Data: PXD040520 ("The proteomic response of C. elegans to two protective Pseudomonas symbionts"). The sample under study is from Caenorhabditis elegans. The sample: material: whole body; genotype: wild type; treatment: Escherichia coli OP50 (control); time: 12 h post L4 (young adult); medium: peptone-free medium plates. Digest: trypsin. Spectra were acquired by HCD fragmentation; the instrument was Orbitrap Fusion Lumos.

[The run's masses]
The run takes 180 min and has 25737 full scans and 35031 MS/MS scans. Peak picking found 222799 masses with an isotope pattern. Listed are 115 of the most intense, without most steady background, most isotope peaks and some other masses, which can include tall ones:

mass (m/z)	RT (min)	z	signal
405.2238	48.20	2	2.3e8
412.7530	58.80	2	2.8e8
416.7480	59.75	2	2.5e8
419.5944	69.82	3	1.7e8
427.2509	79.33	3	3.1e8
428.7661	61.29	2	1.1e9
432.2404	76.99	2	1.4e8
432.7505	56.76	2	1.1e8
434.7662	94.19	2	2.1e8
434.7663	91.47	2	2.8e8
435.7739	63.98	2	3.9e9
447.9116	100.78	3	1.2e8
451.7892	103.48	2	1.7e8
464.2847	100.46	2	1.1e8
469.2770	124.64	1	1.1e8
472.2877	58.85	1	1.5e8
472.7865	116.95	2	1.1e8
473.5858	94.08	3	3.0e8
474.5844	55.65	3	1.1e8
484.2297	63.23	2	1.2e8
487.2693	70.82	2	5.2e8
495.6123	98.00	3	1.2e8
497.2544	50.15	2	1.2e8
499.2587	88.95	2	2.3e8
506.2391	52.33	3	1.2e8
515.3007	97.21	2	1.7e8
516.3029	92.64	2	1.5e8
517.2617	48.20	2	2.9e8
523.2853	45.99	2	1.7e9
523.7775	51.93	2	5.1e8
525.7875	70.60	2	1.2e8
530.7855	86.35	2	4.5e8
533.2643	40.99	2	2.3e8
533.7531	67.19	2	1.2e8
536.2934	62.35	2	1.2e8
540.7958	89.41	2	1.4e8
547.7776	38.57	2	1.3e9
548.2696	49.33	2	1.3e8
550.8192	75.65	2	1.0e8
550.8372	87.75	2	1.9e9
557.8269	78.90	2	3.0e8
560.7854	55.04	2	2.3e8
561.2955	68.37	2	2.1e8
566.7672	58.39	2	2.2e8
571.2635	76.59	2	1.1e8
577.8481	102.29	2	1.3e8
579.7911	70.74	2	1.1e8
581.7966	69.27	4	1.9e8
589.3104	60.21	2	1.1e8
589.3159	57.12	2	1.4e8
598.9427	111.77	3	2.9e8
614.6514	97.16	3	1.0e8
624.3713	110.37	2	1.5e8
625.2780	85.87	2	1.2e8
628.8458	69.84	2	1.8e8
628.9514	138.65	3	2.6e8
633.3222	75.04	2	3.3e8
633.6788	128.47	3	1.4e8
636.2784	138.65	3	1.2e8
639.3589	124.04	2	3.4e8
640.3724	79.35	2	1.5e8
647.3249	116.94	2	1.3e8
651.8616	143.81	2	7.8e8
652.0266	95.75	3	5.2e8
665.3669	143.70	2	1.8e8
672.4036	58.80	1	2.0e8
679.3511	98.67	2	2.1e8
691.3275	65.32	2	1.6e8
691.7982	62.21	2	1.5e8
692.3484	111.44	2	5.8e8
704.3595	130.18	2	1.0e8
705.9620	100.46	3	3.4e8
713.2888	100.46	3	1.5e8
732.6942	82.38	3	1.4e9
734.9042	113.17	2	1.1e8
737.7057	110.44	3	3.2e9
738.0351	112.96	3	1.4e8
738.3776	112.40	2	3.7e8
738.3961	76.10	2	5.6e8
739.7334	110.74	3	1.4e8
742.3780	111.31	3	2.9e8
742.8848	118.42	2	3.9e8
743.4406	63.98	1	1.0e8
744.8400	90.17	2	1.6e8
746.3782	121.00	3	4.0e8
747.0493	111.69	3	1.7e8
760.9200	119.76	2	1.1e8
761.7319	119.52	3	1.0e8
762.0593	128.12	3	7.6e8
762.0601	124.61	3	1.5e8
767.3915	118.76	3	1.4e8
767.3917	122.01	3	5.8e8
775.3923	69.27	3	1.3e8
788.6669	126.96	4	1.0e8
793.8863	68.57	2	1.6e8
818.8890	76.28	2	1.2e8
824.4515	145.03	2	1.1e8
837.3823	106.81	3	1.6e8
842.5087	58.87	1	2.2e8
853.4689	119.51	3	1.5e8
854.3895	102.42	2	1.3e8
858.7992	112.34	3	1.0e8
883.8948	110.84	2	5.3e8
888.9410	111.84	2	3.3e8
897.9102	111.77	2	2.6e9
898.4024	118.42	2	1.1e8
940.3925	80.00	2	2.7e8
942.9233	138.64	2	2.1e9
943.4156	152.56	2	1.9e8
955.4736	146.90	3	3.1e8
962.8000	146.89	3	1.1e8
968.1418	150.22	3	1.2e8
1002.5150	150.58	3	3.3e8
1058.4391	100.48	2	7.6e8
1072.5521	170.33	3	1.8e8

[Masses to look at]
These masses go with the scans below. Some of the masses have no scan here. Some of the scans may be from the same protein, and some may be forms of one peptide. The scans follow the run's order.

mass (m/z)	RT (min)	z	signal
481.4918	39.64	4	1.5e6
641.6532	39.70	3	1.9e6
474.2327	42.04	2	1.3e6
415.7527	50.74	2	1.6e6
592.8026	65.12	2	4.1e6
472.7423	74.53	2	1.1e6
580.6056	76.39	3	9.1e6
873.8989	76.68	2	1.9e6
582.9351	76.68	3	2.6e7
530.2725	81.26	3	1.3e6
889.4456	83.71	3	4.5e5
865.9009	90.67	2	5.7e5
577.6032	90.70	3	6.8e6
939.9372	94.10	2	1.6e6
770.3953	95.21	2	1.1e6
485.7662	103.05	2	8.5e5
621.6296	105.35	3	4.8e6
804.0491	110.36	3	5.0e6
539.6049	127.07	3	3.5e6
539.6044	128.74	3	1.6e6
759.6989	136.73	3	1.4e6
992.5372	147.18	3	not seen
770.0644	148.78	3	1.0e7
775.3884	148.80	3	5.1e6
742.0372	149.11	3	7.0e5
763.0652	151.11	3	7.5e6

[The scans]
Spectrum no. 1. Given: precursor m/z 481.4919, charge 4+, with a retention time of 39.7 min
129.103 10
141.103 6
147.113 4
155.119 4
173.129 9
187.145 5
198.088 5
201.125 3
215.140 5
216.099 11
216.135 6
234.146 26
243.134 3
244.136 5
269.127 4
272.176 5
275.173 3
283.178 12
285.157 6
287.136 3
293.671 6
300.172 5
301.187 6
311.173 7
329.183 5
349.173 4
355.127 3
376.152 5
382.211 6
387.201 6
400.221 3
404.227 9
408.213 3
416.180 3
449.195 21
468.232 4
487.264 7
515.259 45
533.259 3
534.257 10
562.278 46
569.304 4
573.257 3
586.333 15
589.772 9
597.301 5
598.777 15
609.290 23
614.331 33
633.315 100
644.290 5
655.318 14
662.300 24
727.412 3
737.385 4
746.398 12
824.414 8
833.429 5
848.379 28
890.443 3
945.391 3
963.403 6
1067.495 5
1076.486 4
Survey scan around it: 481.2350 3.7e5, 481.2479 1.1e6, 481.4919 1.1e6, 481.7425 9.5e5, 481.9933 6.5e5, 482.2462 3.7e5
Fragment matches: 147.113 is y1 +K, 234.146 is y2 +S, 349.173 is y3 +D, 609.290 is y5 +PY, 737.385 is y6 +K, 824.414 is y7 +S, 1067.495 is y9 +DQ, 534.257 is y9(2+), 598.777 is y10(2+) +E, 655.318 is y11(2+) +L, 387.201 is b3 +TRE, 515.259 is b4 +Q, 614.331 is b5 +V, 727.412 is b6 +L, 129.103 is y1-18, 216.135 is y2-18, 468.232 is y8-17(2+), 589.772 is y10-18(2+), 597.301 is b5-17, 487.264 is a4, 586.333 is a5, 376.152 is internal PYD
Proposed sequence: TREQVLEDQSKPYDSK
Chance of being right: 99%

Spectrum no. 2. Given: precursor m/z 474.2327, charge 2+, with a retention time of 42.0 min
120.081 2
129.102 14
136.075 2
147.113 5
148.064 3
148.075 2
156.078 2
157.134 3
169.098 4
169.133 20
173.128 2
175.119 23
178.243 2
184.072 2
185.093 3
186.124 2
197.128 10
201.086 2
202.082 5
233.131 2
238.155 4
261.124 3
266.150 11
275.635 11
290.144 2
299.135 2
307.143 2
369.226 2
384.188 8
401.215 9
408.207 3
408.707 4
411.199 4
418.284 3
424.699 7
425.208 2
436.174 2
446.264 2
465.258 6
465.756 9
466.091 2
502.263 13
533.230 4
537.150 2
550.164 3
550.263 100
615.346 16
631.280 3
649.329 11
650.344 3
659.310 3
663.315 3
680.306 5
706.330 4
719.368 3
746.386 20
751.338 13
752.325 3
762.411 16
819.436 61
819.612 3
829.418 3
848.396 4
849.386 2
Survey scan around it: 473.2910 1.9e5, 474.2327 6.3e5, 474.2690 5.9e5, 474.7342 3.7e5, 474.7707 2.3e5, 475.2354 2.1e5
Fragment matches: 175.119 is y1 +R, 290.144 is y2 +D, 680.306 is y5 +ENF, 751.338 is y6 +A, 848.396 is y7 +P, 424.699 is y7(2+), 197.128 is b2 +VP, 169.133 is a2, 120.081 is Imm-F
Proposed sequence: VPAENFDR
Chance of being right: 95%
Further peaks fit a co-eluting peptide: KGFLTPER [z=2] - 186.124 is b2, 401.215 is y3, 502.263 is y4, 615.346 is y5, 762.411 is y6, 819.436 is y7

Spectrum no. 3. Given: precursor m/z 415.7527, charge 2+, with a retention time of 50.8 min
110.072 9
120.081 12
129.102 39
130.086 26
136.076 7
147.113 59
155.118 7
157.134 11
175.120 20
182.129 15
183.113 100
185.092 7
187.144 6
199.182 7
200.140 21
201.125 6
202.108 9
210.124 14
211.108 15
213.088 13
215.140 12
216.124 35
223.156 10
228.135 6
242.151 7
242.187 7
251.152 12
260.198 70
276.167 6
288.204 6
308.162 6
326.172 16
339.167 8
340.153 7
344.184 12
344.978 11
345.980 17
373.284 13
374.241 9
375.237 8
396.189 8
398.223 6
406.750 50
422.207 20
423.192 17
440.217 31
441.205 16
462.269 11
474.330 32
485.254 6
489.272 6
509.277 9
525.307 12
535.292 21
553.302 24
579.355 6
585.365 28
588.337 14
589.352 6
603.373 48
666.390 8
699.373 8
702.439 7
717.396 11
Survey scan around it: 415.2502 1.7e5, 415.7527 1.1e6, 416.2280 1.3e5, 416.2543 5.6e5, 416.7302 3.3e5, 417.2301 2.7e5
Fragment matches: 147.113 is y1 +K, 260.198 is y2 +L, 373.284 is y3 +I, 474.330 is y4 +T, 603.373 is y5 +E, 702.439 is y6 +V, 228.135 is b2 +QV, 129.102 is y1-18, 130.086 is y1-17, 242.187 is y2-18, 585.365 is y5-18, 210.124 is b2-18, 211.108 is b2-17, 339.167 is b3-18, 340.153 is b3-17, 440.217 is b4-18, 553.302 is b5-18, 666.390 is b6-18, 200.140 is a2, 406.750 is precursor-18(2+), 187.144 is internal TI-28, 215.140 is internal TI, 326.172 is internal ETI-18, 344.184 is internal ETI
Proposed sequence: QVETILK
Chance of being right: 95%

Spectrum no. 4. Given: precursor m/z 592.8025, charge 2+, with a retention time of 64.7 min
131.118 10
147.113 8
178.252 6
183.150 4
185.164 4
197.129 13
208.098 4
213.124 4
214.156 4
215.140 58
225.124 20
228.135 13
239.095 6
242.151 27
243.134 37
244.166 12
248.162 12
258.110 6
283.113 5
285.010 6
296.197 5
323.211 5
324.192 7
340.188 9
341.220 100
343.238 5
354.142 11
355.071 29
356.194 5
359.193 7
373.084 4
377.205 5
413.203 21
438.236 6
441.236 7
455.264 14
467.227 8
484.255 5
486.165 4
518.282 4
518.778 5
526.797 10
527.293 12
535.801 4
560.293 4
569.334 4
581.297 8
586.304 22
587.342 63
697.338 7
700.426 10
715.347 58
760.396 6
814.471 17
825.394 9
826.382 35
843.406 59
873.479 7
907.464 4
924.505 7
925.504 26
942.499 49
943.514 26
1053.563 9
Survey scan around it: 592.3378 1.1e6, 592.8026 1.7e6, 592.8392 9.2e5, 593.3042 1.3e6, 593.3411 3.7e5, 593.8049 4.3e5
Fragment matches: 147.113 is y1 +K, 244.166 is y2 +P, 341.220 is y3 +P, 455.264 is y4 +N, 586.304 is y5 +M, 715.347 is y6 +E, 843.406 is y7 +Q, 243.134 is b2 +EL, 323.211 is y3-18, 438.236 is y4-17, 697.338 is y6-18, 825.394 is y7-18, 413.203 is y7-18(2+), 225.124 is b2-18, 324.192 is b3-18, 581.297 is b5-18, 826.382 is b7-18, 215.140 is a2, 228.135 is internal VQ, 258.110 is internal QE
Proposed sequence: ELVQEMNPPK
Chance of being right: 99%
Further peaks fit a co-eluting peptide: IQQNLPLETK [z=2] - 242.151 is b2, 248.162 is y2, 377.205 is y3, 484.255 is b4, 587.342 is y5, 700.426 is y6, 814.471 is y7

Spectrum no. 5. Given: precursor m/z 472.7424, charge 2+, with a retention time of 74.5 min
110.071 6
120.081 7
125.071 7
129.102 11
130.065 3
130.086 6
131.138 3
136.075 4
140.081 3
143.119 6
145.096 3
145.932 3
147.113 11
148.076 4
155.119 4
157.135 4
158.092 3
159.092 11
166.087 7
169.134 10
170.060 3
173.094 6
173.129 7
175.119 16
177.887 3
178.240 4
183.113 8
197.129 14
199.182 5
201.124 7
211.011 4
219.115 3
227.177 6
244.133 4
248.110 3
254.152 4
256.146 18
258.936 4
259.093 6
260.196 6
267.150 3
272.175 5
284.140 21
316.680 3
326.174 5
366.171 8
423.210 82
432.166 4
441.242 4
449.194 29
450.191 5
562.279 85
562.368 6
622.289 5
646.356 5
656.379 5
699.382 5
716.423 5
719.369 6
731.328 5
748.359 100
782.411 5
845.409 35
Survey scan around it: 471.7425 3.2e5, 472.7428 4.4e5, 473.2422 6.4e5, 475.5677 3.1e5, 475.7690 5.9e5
Fragment matches: 175.119 is y1 +R, 449.194 is y3 +C(+57.02)N, 562.279 is y4 +I, 748.359 is y5 +W, 845.409 is y6 +P, 423.210 is y6(2+), 197.129 is b2 +VP, 158.092 is y1-17, 432.166 is y3-17, 731.328 is y5-17, 366.171 is y5-17(2+), 169.134 is a2, 256.146 is internal PW-28, 284.140 is internal PW, 159.092 is Imm-W
Proposed sequence: VPWIC(+57.02)NR
Chance of being right: 99%

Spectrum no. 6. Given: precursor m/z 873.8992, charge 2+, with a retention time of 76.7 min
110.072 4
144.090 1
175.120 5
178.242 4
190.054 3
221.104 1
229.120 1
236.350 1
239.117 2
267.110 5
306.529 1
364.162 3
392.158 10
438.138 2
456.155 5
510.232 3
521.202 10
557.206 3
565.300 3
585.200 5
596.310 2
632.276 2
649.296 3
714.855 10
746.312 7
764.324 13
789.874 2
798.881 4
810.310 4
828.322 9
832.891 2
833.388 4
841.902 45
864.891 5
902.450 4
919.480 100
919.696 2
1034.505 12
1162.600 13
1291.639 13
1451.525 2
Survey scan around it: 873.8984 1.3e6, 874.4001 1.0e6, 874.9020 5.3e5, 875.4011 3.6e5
Fragment matches: 175.120 is y1 +R, 919.480 is y7, 1034.505 is y8 +D, 1162.600 is y9 +K, 1291.639 is y10 +E, 714.855 is y11(2+) +H, 190.054 is b1 +(+42.01)-M(+15.99), 456.155 is b3 +EH, 585.200 is b4 +E, 828.322 is b6 +KD, 902.450 is y7-17, 392.158 is b3-64, 521.202 is b4-64, 649.296 is b5-64, 764.324 is b6-64, 810.310 is b6-18, 557.206 is a4, 841.902 is precursor-64(2+), 864.891 is precursor-18(2+), 267.110 is internal EH, 510.232 is internal HEKD, 110.072 is Imm-H
Proposed sequence: (+42.01)-M(+15.99)EHEKDPGWQYLR
Chance of being right: 99%

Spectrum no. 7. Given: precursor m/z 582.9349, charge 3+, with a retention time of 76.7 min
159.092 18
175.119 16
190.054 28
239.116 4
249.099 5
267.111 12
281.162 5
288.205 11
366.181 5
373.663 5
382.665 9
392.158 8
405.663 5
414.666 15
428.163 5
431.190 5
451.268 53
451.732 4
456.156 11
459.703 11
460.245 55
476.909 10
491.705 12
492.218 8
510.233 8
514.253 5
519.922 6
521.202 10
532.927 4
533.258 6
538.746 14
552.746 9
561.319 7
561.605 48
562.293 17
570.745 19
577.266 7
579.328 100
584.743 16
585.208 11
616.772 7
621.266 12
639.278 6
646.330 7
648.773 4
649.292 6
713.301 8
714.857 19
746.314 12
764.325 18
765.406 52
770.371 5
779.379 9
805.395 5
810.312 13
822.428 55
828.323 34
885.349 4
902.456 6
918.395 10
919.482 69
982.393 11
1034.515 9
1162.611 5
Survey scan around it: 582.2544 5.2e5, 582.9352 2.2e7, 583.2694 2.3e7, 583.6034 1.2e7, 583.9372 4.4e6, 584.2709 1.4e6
The same neutral mass as scan 6, at another charge and at about the same time. Recurring here: scan 6's b3, b4, b6, y1, y7, y8, y9 and y11(2+).
Fragment matches: 175.119 is y1 +R, 288.205 is y2 +L, 451.268 is y3 +Y, 579.328 is y4 +Q, 765.406 is y5 +W, 822.428 is y6 +G, 919.482 is y7 +P, 460.245 is y7(2+), 1034.515 is y8 +D, 1162.611 is y9 +K, 646.330 is y10(2+) +E, 714.857 is y11(2+) +H, 476.909 is y11(3+), 779.379 is y12(2+) +E, 519.922 is y12(3+), 190.054 is b1 +(+42.01)-M(+15.99), 456.156 is b3 +EH, 585.208 is b4 +E, 713.301 is b5 +K, 828.323 is b6 +D, 414.666 is b6(2+), 982.393 is b8 +PG, 491.705 is b8(2+), 584.743 is b9(2+) +W, 648.773 is b10(2+) +Q, 561.319 is y4-18, 562.293 is y4-17, 805.395 is y6-17, 902.456 is y7-17, 451.732 is y7-17(2+), 770.371 is y12-18(2+), 392.158 is b3-64, 521.202 is b4-64, 764.325 is b6-64, 810.312 is b6-18, 405.663 is b6-18(2+), 918.395 is b8-64, 428.163 is a3, 561.605 is precursor-64(3+), 577.266 is precursor-17(3+), 239.116 is internal EH-28, 249.099 is internal EH-18, 267.111 is internal EH, 510.233 is internal HEKD, 159.092 is Imm-W
Proposed sequence: (+42.01)-M(+15.99)EHEKDPGWQYLR
Chance of being right: 99%

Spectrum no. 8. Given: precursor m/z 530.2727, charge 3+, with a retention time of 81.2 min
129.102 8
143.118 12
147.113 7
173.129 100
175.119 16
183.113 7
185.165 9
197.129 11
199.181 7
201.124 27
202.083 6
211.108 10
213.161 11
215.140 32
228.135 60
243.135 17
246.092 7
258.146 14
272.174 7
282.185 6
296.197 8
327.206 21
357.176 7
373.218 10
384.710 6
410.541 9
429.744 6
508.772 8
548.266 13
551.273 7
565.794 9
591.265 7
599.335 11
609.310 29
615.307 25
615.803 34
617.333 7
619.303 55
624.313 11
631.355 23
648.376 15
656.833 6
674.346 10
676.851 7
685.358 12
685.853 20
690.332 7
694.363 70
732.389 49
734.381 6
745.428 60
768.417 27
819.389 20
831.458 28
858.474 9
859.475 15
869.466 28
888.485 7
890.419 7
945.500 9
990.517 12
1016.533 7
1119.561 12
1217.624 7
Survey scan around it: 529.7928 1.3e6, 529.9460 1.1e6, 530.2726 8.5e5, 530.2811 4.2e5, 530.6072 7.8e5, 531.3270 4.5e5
Relative to scan 4, this peptide measures about 404.21 Da heavier. Shared peaks include that scan's b2 and y1. Shifted by that mass: that scan's y2 to 648.376 (y5 here), y3 to 745.428 (y6 here), y4 to 859.475 (y7 here), y5 to 990.517 (y8 here), y6 to 1119.561 (y9 here).
Fragment matches: 147.113 is y1 +K, 648.376 is y5, 745.428 is y6 +P, 373.218 is y6(2+), 859.475 is y7 +N, 990.517 is y8 +M, 1119.561 is y9 +E, 624.313 is y10(2+) +Q, 243.135 is b2 +EL, 129.102 is y1-18, 258.146 is y2-18, 631.355 is y5-17, 551.273 is y9-18(2+), 615.307 is y10-18(2+), 615.803 is y10-17(2+), 215.140 is a2, 357.176 is internal VQE
Proposed sequence: ELVQEMNPPKFEK
Chance of being right: 99%

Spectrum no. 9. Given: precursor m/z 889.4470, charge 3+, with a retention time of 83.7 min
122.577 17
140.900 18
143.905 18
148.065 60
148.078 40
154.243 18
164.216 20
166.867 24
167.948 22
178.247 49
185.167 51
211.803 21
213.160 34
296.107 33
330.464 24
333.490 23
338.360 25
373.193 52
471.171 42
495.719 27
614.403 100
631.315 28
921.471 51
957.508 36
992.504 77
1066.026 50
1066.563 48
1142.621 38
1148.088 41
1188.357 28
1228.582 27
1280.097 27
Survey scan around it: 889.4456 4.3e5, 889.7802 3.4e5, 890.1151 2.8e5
Fragment matches: 614.403 is y5, 1142.621 is y11, 921.471 is y18(2+), 992.504 is y20(2+) +AA, 1066.026 is y21(2+) +F, 213.160 is b2 +VI, 373.193 is b3 +C(+57.02), 185.167 is a2, 471.171 is internal C(+57.02)YF
Proposed sequence: VIC(+57.02)YFAAVGASQQEGGAEVDPNKKK
Chance of being right: 90%

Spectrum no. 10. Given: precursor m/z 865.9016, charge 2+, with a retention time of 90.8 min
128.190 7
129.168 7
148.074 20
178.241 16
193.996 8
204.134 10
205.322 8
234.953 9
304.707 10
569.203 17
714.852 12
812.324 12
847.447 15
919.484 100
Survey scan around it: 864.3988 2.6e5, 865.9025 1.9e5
Against scan 7, this peptide measures about 15.99 Da lighter. Recurring here: scan 7's y7 and y11(2+). Shifted by that mass: that scan's b4 to 569.203, b6 to 812.324.
Fragment matches: 919.484 is y7, 714.852 is y11(2+), 569.203 is b4, 812.324 is b6 +KD
Proposed sequence: (+42.01)-MEHEKDPGWQYLR
Chance of being right: 90%

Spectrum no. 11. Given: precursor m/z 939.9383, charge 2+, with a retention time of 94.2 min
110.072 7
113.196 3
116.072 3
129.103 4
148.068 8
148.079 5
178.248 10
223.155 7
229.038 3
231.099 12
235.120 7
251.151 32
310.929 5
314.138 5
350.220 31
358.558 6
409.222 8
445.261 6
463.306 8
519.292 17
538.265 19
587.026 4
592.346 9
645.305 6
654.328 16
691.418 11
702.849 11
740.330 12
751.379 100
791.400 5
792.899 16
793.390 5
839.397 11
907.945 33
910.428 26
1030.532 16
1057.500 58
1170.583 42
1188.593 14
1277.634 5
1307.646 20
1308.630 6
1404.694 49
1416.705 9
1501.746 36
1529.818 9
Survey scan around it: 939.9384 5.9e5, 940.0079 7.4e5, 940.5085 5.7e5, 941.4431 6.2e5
Fragment matches: 409.222 is y3 +AYR, 538.265 is y4 +E, 740.330 is y6 +SD, 839.397 is y7 +V, 910.428 is y8 +A, 1057.500 is y9 +F, 1170.583 is y10 +L, 1307.646 is y11 +H, 654.328 is y11(2+), 1404.694 is y12 +P, 702.849 is y12(2+), 1501.746 is y13 +P, 751.379 is y13(2+), 231.099 is b2 +TE, 314.138 is b3-64, 645.305 is b6-64, 907.945 is precursor-64(2+), 223.155 is internal HL-28, 235.120 is internal PH, 251.151 is internal HL, 445.261 is internal PPHL, 110.072 is Imm-H
Proposed sequence: TEM(+15.99)PPHLFAVSDEAYR
Chance of being right: 99%

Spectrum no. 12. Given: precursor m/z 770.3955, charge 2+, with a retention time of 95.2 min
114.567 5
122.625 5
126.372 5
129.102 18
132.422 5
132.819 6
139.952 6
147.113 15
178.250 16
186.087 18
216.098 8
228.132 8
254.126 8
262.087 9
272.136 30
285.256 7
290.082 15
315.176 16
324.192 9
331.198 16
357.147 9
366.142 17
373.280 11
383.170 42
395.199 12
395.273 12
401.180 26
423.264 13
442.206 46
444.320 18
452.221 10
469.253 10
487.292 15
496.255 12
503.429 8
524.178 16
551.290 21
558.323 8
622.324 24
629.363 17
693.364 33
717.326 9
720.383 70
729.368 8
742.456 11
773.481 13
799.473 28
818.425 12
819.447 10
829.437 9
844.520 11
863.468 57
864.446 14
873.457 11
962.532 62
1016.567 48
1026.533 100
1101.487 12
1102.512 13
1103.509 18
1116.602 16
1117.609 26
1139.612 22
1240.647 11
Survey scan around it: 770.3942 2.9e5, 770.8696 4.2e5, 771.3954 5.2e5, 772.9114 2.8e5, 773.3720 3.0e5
Fragment matches: 147.113 is y1 +K, 395.199 is y3 +M(+15.99)T, 551.290 is y5 +GV, 622.324 is y6 +A, 693.364 is y7 +A, 863.468 is y9 +GL, 1026.533 is y10 +Y, 1139.612 is y11 +I, 1240.647 is y12 +T, 186.087 is b2 +AN, 401.180 is b4 +NT, 129.102 is y1-18, 331.198 is y3-64, 487.292 is y5-64, 558.323 is y6-64, 629.363 is y7-64, 799.473 is y9-64, 962.532 is y10-64, 383.170 is b4-18, 496.255 is b5-18, 717.326 is b7-17, 272.136 is a3
Proposed sequence: ANNTIYGLAAGVM(+15.99)TK
Chance of being right: 99%

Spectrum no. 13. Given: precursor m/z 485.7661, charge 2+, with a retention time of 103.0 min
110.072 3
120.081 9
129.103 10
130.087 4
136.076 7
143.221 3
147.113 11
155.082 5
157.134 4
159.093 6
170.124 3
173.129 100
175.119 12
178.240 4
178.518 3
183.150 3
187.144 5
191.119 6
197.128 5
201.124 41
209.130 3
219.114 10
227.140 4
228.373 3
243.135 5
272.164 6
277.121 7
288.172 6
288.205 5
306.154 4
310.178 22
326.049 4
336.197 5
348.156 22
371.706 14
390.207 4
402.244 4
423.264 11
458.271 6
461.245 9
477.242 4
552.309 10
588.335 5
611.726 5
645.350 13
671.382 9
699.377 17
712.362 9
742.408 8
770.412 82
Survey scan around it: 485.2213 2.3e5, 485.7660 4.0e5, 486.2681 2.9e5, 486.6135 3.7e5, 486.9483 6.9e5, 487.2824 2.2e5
Fragment matches: 147.113 is y1 +K, 310.178 is y2 +Y, 423.264 is y3 +L, 552.309 is y4 +E, 699.377 is y5 +F, 770.412 is y6 +A, 201.124 is b2 +SL, 272.164 is b3 +A, 129.103 is y1-18, 130.087 is y1-17, 173.129 is a2, 191.119 is internal AF-28, 219.114 is internal AF, 243.135 is internal EL, 277.121 is internal FE, 348.156 is internal AFE, 390.207 is internal FEL, 461.245 is internal LAFE, 120.081 is Imm-F, 136.076 is Imm-Y
Proposed sequence: SLAFELYK
Chance of being right: 99%

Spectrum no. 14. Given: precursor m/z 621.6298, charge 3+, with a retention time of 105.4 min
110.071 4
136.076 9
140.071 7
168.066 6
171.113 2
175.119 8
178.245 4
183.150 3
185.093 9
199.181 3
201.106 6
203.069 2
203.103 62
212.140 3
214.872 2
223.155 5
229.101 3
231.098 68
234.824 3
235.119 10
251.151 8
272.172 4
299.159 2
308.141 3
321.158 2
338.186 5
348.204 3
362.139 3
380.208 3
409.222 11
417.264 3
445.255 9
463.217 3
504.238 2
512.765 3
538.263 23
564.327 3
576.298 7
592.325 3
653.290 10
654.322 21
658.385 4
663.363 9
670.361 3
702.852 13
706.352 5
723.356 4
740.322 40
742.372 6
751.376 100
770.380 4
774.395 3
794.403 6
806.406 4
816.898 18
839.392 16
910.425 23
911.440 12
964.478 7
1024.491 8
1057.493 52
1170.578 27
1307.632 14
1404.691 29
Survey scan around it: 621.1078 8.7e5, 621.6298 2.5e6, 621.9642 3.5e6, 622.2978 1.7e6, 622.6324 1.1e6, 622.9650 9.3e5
Compared with scan 11, the neutral mass is about 15.99 Da lighter. Shared peaks include scan 11's y8, y9, y10, y11, y11(2+), y12, y12(2+) and y13(2+).
Fragment matches: 175.119 is y1 +R, 338.186 is y2 +Y, 409.222 is y3 +A, 538.263 is y4 +E, 653.290 is y5 +D, 740.322 is y6 +S, 839.392 is y7 +V, 910.425 is y8 +A, 1057.493 is y9 +F, 1170.578 is y10 +L, 1307.632 is y11 +H, 654.322 is y11(2+), 1404.691 is y12 +P, 702.852 is y12(2+), 751.376 is y13(2+) +P, 816.898 is y14(2+) +M, 231.098 is b2 +TE, 362.139 is b3 +M, 1024.491 is b9, 321.158 is y2-17, 742.372 is y13-18(2+), 203.103 is a2, 171.113 is internal AV, 201.106 is internal MP-28, 223.155 is internal HL-28, 229.101 is internal MP, 235.119 is internal PH, 251.151 is internal HL, 348.204 is internal PHL, 445.255 is internal PPHL, 592.325 is internal PPHLF, 663.363 is internal PPHLFA, 110.071 is Imm-H, 136.076 is Imm-Y
Proposed sequence: TEMPPHLFAVSDEAYR
Chance of being right: 99%

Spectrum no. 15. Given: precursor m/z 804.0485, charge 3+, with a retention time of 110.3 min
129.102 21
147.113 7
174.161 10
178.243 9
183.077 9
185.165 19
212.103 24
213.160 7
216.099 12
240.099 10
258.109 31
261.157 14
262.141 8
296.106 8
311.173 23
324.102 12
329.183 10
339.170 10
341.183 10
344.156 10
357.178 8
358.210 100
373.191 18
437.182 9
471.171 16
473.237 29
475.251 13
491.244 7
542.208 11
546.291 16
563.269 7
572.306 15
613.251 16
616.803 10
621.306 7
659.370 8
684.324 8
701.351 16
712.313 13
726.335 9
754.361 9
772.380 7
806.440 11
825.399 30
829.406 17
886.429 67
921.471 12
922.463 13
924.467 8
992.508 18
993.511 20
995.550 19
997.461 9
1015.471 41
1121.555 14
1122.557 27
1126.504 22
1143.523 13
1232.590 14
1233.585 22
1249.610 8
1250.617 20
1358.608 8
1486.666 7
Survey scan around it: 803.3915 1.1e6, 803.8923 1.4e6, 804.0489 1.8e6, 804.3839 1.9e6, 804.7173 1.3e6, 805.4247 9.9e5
Compared with scan 9, the neutral mass is about 256.20 Da lighter. Shared peaks include scan 9's b2 and b3. Shifted by that mass: that scan's y5 to 358.210 (y3 here), y11 to 886.429 (y9 here).
Fragment matches: 147.113 is y1 +K, 261.157 is y2 +N, 358.210 is y3 +P, 473.237 is y4 +D, 572.306 is y5 +V, 701.351 is y6 +E, 772.380 is y7 +A, 829.406 is y8 +G, 886.429 is y9 +G, 1015.471 is y10 +E, 1143.523 is y11 +Q, 213.160 is b2 +VI, 373.191 is b3 +C(+57.02), 754.361 is b6 +YFA, 825.399 is b7 +A, 924.467 is b8 +V, 129.102 is y1-18, 341.183 is y3-17, 684.324 is y6-17, 997.461 is y10-18, 1126.504 is y11-17, 563.269 is y11-18(2+), 1121.555 is b11-18, 1249.610 is b12-18, 185.165 is a2, 212.103 is internal PN, 216.099 is internal SQ, 240.099 is internal QE-18, 258.109 is internal QE, 296.106 is internal C(+57.02)Y-28, 324.102 is internal C(+57.02)Y, 344.156 is internal SQQ, 357.178 is internal GAEV, 471.171 is internal C(+57.02)YF, 542.208 is internal C(+57.02)YFA
Proposed sequence: VIC(+57.02)YFAAVGASQQEGGAEVDPNK
Chance of being right: 99%

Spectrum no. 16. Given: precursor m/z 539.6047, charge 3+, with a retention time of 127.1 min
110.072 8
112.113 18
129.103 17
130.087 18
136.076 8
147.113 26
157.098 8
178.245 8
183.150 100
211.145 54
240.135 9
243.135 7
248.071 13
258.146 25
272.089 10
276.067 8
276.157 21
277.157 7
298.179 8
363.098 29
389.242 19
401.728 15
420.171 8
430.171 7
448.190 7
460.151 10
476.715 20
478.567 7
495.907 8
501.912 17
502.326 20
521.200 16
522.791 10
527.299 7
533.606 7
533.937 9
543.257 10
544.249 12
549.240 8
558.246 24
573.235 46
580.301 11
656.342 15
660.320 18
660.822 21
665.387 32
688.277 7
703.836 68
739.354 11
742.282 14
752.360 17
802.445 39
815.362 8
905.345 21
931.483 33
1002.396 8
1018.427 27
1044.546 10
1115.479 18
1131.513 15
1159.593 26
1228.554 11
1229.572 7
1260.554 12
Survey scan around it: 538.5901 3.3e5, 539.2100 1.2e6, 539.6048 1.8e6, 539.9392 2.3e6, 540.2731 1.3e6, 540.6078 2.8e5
Fragment matches: 147.113 is y1 +K, 276.157 is y2 +E, 389.242 is y3 +L, 502.326 is y4 +L, 665.387 is y5 +Y, 802.445 is y6 +H, 401.728 is y6(2+), 931.483 is y7 +E, 522.791 is y8(2+) +I, 1159.593 is y9 +D, 580.301 is y9(2+), 660.320 is y10(2+) +C(+57.02), 703.836 is y11(2+) +S, 739.354 is y12(2+) +A, 211.145 is b2 +(+26.02)-LA, 298.179 is b3 +S, 573.235 is b5 +C(+57.02)D, 815.362 is b7 +IE, 476.715 is b8(2+) +H, 1115.479 is b9 +Y, 558.246 is b9(2+), 1228.554 is b10 +L, 129.103 is y1-18, 130.087 is y1-17, 258.146 is y2-18, 549.240 is b9-18(2+), 112.113 is a1, 183.150 is a2, 533.606 is precursor-18(3+), 533.937 is precursor-17(3+), 243.135 is internal IE, 248.071 is internal SC(+57.02), 276.067 is internal C(+57.02)D, 277.157 is internal YL, 363.098 is internal SC(+57.02)D, 430.171 is internal EHY, 527.299 is internal HYLL, 543.257 is internal IEHY, 110.072 is Imm-H, 136.076 is Imm-Y, 660.822 is y10(2+) M+1
Proposed sequence: (+26.02)-LASC(+57.02)DIEHYLLEK
Chance of being right: 85%
Runners-up: something unlisted - 15%

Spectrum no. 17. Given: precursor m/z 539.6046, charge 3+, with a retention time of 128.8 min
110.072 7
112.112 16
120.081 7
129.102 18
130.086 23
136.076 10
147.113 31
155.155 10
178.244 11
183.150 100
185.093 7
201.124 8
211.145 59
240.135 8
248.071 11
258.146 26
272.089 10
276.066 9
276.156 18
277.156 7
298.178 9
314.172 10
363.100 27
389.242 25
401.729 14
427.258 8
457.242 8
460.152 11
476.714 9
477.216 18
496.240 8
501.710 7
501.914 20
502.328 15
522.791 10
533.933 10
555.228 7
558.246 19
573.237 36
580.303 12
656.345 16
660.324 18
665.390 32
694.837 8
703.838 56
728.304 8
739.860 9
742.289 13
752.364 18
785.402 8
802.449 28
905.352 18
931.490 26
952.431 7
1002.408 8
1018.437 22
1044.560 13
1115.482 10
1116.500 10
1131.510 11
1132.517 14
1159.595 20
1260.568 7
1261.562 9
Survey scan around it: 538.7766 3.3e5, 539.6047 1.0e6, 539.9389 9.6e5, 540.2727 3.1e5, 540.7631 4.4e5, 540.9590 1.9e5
Same precursor as scan 16, but 2 min later. Recurring here: scan 16's y6, y6(2+), y7, y8(2+), y9, y9(2+), y10(2+) and y11(2+).
Fragment matches: 147.113 is y1 +K, 276.156 is y2 +E, 389.242 is y3 +L, 502.328 is y4 +L, 665.390 is y5 +Y, 802.449 is y6 +H, 401.729 is y6(2+), 931.490 is y7 +E, 1044.560 is y8 +I, 522.791 is y8(2+), 1159.595 is y9 +D, 580.303 is y9(2+), 660.324 is y10(2+) +C(+57.02), 703.838 is y11(2+) +S, 211.145 is b2 +(+26.02)-LA, 298.178 is b3 +S, 573.237 is b5 +C(+57.02)D, 952.431 is b8 +IEH, 476.714 is b8(2+), 1115.482 is b9 +Y, 558.246 is b9(2+), 129.102 is y1-18, 130.086 is y1-17, 258.146 is y2-18, 457.242 is y7-18(2+), 694.837 is y11-18(2+), 555.228 is b5-18, 112.112 is a1, 183.150 is a2, 533.933 is precursor-17(3+), 248.071 is internal SC(+57.02), 276.066 is internal C(+57.02)D, 277.156 is internal YL, 363.100 is internal SC(+57.02)D, 110.072 is Imm-H, 136.076 is Imm-Y
Proposed sequence: (+26.02)-LASC(+57.02)DIEHYLLEK
Chance of being right: 55%
Runners-up: something unlisted - 45%

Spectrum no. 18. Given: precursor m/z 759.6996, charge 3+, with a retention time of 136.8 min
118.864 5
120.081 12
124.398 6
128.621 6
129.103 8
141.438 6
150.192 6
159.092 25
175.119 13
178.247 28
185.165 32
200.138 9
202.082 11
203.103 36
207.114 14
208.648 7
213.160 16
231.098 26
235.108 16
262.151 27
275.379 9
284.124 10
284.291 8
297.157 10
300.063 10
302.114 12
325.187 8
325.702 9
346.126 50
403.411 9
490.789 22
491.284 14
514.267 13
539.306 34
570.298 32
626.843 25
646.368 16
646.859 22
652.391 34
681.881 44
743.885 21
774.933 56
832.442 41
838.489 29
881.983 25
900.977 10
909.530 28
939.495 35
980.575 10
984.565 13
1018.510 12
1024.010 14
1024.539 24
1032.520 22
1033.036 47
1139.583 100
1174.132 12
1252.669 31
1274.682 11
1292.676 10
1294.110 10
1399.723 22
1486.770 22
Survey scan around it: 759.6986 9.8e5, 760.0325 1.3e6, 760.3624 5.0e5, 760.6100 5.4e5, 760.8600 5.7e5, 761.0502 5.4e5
Fragment matches: 175.119 is y1 +R, 539.306 is y4 +HNL, 652.391 is y5 +L, 838.489 is y7 +SV, 909.530 is y8 +A, 1139.583 is y10 +N(+0.98)D, 570.298 is y10(2+), 1252.669 is y11 +L, 626.843 is y11(2+), 1486.770 is y13 +SF, 743.885 is y13(2+), 900.977 is y16(2+) +SNL, 1024.010 is y18(2+) +DM, 231.098 is b2 +TE, 346.126 is b3 +D, 203.103 is a2, 185.165 is internal VL-28, 202.082 is internal SN, 207.114 is internal SF-28, 213.160 is internal VL, 235.108 is internal SF, 120.081 is Imm-F
Proposed sequence: TEDMSNLSFLN(+0.98)DASVLHNLR
Chance of being right: 95%

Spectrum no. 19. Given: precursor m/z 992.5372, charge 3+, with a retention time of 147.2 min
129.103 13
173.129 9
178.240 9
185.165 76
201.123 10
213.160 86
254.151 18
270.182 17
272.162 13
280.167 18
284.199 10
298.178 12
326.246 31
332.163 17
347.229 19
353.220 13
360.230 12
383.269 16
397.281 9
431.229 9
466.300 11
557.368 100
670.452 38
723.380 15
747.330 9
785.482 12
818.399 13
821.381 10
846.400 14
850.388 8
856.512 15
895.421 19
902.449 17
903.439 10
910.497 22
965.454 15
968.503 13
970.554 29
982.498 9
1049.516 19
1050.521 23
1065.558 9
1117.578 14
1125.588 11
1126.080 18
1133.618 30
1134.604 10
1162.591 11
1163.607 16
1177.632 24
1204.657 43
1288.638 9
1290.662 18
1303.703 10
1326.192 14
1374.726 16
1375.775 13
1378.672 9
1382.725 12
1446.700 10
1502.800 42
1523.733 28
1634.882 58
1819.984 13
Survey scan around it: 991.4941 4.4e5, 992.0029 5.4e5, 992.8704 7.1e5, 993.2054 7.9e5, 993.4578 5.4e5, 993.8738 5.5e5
Fragment matches: 347.229 is y3 +SIK, 557.368 is y5 +PL, 670.452 is y6 +L, 785.482 is y7 +D, 856.512 is y8 +A, 970.554 is y9 +N, 1133.618 is y10 +Y, 1204.657 is y11 +A, 1634.882 is y15, 1819.984 is y17 +GK, 910.497 is y17(2+), 1125.588 is y21(2+), 213.160 is b2 +VI, 326.246 is b3 +L, 397.281 is b4 +A, 129.103 is y1-18, 270.182 is y5-18(2+), 466.300 is b5-18, 185.165 is a2, 173.129 is internal SL-28, 201.123 is internal SL, 254.151 is internal LAS-18, 272.162 is internal LAS, 280.167 is internal PLS-18, 298.178 is internal PLS, 332.163 is internal PYA, 431.229 is internal PYAV
Proposed sequence: VILASLESLDN(+0.98)GKPYAVAYNADLPLSIK
Chance of being right: 90%

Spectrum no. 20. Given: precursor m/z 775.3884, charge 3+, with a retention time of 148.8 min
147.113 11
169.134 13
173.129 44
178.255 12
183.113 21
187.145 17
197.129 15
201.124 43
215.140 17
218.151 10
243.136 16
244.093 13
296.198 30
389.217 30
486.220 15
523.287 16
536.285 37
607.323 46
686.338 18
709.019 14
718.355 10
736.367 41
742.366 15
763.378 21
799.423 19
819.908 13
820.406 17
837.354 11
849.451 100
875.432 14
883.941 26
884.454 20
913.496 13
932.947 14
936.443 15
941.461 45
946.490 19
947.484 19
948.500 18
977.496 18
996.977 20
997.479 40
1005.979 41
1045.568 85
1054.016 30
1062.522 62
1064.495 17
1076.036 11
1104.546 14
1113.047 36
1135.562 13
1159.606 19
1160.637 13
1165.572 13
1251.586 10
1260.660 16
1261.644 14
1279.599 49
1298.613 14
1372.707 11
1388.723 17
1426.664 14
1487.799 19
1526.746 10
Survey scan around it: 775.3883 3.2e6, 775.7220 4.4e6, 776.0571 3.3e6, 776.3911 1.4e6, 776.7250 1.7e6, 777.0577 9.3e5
Fragment matches: none made
Proposed sequence: none found

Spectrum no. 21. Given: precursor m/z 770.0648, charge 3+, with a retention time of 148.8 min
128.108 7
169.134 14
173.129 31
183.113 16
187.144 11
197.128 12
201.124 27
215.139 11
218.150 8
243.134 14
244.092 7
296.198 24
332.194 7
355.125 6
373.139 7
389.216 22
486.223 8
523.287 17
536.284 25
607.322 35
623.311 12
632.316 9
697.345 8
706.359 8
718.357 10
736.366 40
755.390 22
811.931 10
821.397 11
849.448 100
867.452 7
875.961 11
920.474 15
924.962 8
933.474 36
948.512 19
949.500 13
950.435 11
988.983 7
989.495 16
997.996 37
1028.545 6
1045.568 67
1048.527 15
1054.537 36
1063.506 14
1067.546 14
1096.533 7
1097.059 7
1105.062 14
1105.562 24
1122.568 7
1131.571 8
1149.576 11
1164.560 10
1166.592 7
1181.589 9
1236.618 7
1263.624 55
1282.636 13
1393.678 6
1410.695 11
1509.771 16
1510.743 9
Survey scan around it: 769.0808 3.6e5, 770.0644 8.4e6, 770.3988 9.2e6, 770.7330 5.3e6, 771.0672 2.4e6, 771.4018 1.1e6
Fragment matches: none made
Proposed sequence: not identified

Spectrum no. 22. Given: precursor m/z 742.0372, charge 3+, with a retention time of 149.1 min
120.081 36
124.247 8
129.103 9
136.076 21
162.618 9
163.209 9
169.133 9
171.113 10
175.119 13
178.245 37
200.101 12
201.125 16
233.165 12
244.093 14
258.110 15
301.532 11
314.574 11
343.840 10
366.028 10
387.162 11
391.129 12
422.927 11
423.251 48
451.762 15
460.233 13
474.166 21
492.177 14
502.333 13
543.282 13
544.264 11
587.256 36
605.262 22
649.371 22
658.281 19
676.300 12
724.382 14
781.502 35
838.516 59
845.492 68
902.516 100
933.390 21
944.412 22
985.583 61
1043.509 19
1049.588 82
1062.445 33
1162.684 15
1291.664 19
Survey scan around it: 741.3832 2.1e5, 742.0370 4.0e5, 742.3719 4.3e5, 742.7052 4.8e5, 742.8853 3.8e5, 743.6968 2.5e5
Fragment matches: 175.119 is y1 +R, 502.333 is y4 +TII, 649.371 is y5 +M(+15.99), 845.492 is y7 +PV, 423.251 is y7(2+), 902.516 is y8 +G, 451.762 is y8(2+), 1049.588 is y9 +F, 244.093 is b2 +DQ, 391.129 is b3 +M(+15.99), 492.177 is b4 +T, 605.262 is b5 +I, 676.300 is b6 +A, 933.390 is b8 +QE, 1062.445 is b9 +E, 838.516 is y8-64, 985.583 is y9-64, 474.166 is b4-18, 587.256 is b5-18, 658.281 is b6-18, 200.101 is internal AQ, 258.110 is internal QE, 120.081 is Imm-F
Proposed sequence: DQM(+15.99)TIAQEEIFGPVM(+15.99)TIIR
Chance of being right: 99%

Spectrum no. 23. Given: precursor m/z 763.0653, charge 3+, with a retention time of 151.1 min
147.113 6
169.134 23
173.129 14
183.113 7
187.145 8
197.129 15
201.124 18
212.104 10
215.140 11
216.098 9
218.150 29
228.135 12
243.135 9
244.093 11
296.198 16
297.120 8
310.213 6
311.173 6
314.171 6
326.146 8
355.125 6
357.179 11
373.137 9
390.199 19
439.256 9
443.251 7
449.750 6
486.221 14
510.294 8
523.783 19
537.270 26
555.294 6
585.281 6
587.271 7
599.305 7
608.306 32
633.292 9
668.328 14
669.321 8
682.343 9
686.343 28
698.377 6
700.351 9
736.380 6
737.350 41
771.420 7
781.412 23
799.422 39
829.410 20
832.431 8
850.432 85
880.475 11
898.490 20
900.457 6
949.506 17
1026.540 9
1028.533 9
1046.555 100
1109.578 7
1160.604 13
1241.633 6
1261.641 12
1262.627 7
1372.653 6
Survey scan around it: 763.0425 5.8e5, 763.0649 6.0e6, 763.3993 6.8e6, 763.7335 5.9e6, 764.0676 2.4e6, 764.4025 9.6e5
Fragment matches: 147.113 is y1 +K, 218.150 is y2 +A, 390.199 is y4 +GN(+0.98), 537.270 is y5 +F, 608.306 is y6 +A, 737.350 is y7 +E, 850.432 is y8 +L, 949.506 is y9 +V, 1046.555 is y10 +P, 523.783 is y10(2+), 1160.604 is y11 +N, 1261.641 is y12 +T, 201.124 is b2 +VT, 443.251 is b4 +LE, 686.343 is b6 +DQ, 799.422 is b7 +I, 898.490 is b8 +V, 1026.540 is b9 +Q, 1241.633 is b11 +TN, 736.380 is y14-17(2+), 183.113 is b2-18, 296.198 is b3-18, 668.328 is b6-18, 781.412 is b7-18, 880.475 is b8-18, 1109.578 is b10-18, 173.129 is a2, 169.134 is internal PV-28, 187.145 is internal TL-28, 197.129 is internal PV, 212.104 is internal NP, 215.140 is internal TL, 216.098 is internal TN, 228.135 is internal VQ, 243.135 is internal LE, 244.093 is internal DQ, 310.213 is internal PVL, 311.173 is internal NPV, 314.171 is internal LEA, 355.125 is internal EDQ-18, 357.179 is internal DQI, 373.137 is internal EDQ, 439.256 is internal PVLE, 486.221 is internal LEDQ, 510.294 is internal PVLEA
Proposed sequence: VTLEDQIVQTNPVLEAFGN(+0.98)AK
Chance of being right: 98%

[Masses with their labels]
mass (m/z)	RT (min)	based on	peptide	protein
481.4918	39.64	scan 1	TREQVLEDQSKPYDSK	unc-54
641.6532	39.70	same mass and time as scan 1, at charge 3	TREQVLEDQSKPYDSK	unc-54
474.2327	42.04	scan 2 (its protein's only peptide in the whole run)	VPAENFDR	C08F8.3 (rests on one peptide)
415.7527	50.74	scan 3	QVETILK	alh-1
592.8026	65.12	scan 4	ELVQEMNPPK	unc-54
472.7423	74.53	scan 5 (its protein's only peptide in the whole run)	VPWIC(+57.02)NR	unc-43 (rests on one peptide)
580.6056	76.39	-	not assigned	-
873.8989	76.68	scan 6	(+42.01)-M(+15.99)EHEKDPGWQYLR	unc-54
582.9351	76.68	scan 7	(+42.01)-M(+15.99)EHEKDPGWQYLR	unc-54
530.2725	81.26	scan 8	ELVQEMNPPKFEK	unc-54
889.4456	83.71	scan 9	VIC(+57.02)YFAAVGASQQEGGAEVDPNKKK	unc-54
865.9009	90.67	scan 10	(+42.01)-MEHEKDPGWQYLR	unc-54
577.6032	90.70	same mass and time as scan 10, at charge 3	(+42.01)-MEHEKDPGWQYLR	unc-54
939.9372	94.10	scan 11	TEM(+15.99)PPHLFAVSDEAYR	unc-54 (or a close relative)
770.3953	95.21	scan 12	ANNTIYGLAAGVM(+15.99)TK	alh-1
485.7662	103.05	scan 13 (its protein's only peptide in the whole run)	SLAFELYK	dhs-30 (rests on one peptide)
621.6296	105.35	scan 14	TEMPPHLFAVSDEAYR	unc-54 (or a close relative)
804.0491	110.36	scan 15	VIC(+57.02)YFAAVGASQQEGGAEVDPNK	unc-54
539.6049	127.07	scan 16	(+26.02)-LASC(+57.02)DIEHYLLEK	unc-54 (or a close relative)
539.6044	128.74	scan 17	(+26.02)-LASC(+57.02)DIEHYLLEK (uncertain)	unc-54 (or a close relative), if the peptide is right
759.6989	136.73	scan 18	TEDMSNLSFLN(+0.98)DASVLHNLR	unc-54
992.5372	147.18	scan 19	VILASLESLDN(+0.98)GKPYAVAYNADLPLSIK	alh-1
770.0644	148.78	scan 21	not assigned	-
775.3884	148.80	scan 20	not assigned	-
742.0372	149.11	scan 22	DQM(+15.99)TIAQEEIFGPVM(+15.99)TIIR	alh-1
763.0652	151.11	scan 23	VTLEDQIVQTNPVLEAFGN(+0.98)AK	unc-54 (or a close relative)

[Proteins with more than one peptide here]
- Scans 1, 4, 6, 7, 8, 9, 10, 11, 14, 15, 16, 18 and 23: 10 peptides of Myosin-4 (unc-54, P02566). These scans cover residues 1-13, 15-30, 70-102, 144-159, 187-232 and 256-268 of its 1963 residues. 3 of the peptides could also come from a close relative. Scan 17 may belong here too.
- Scans 3, 12, 19 and 22: 4 peptides of Aldehyde dehydrogenase domain-containing protein (alh-1, Q20780). These scans cover residues 110-137, 359-365, 401-419 and 430-444 of its 510 residues.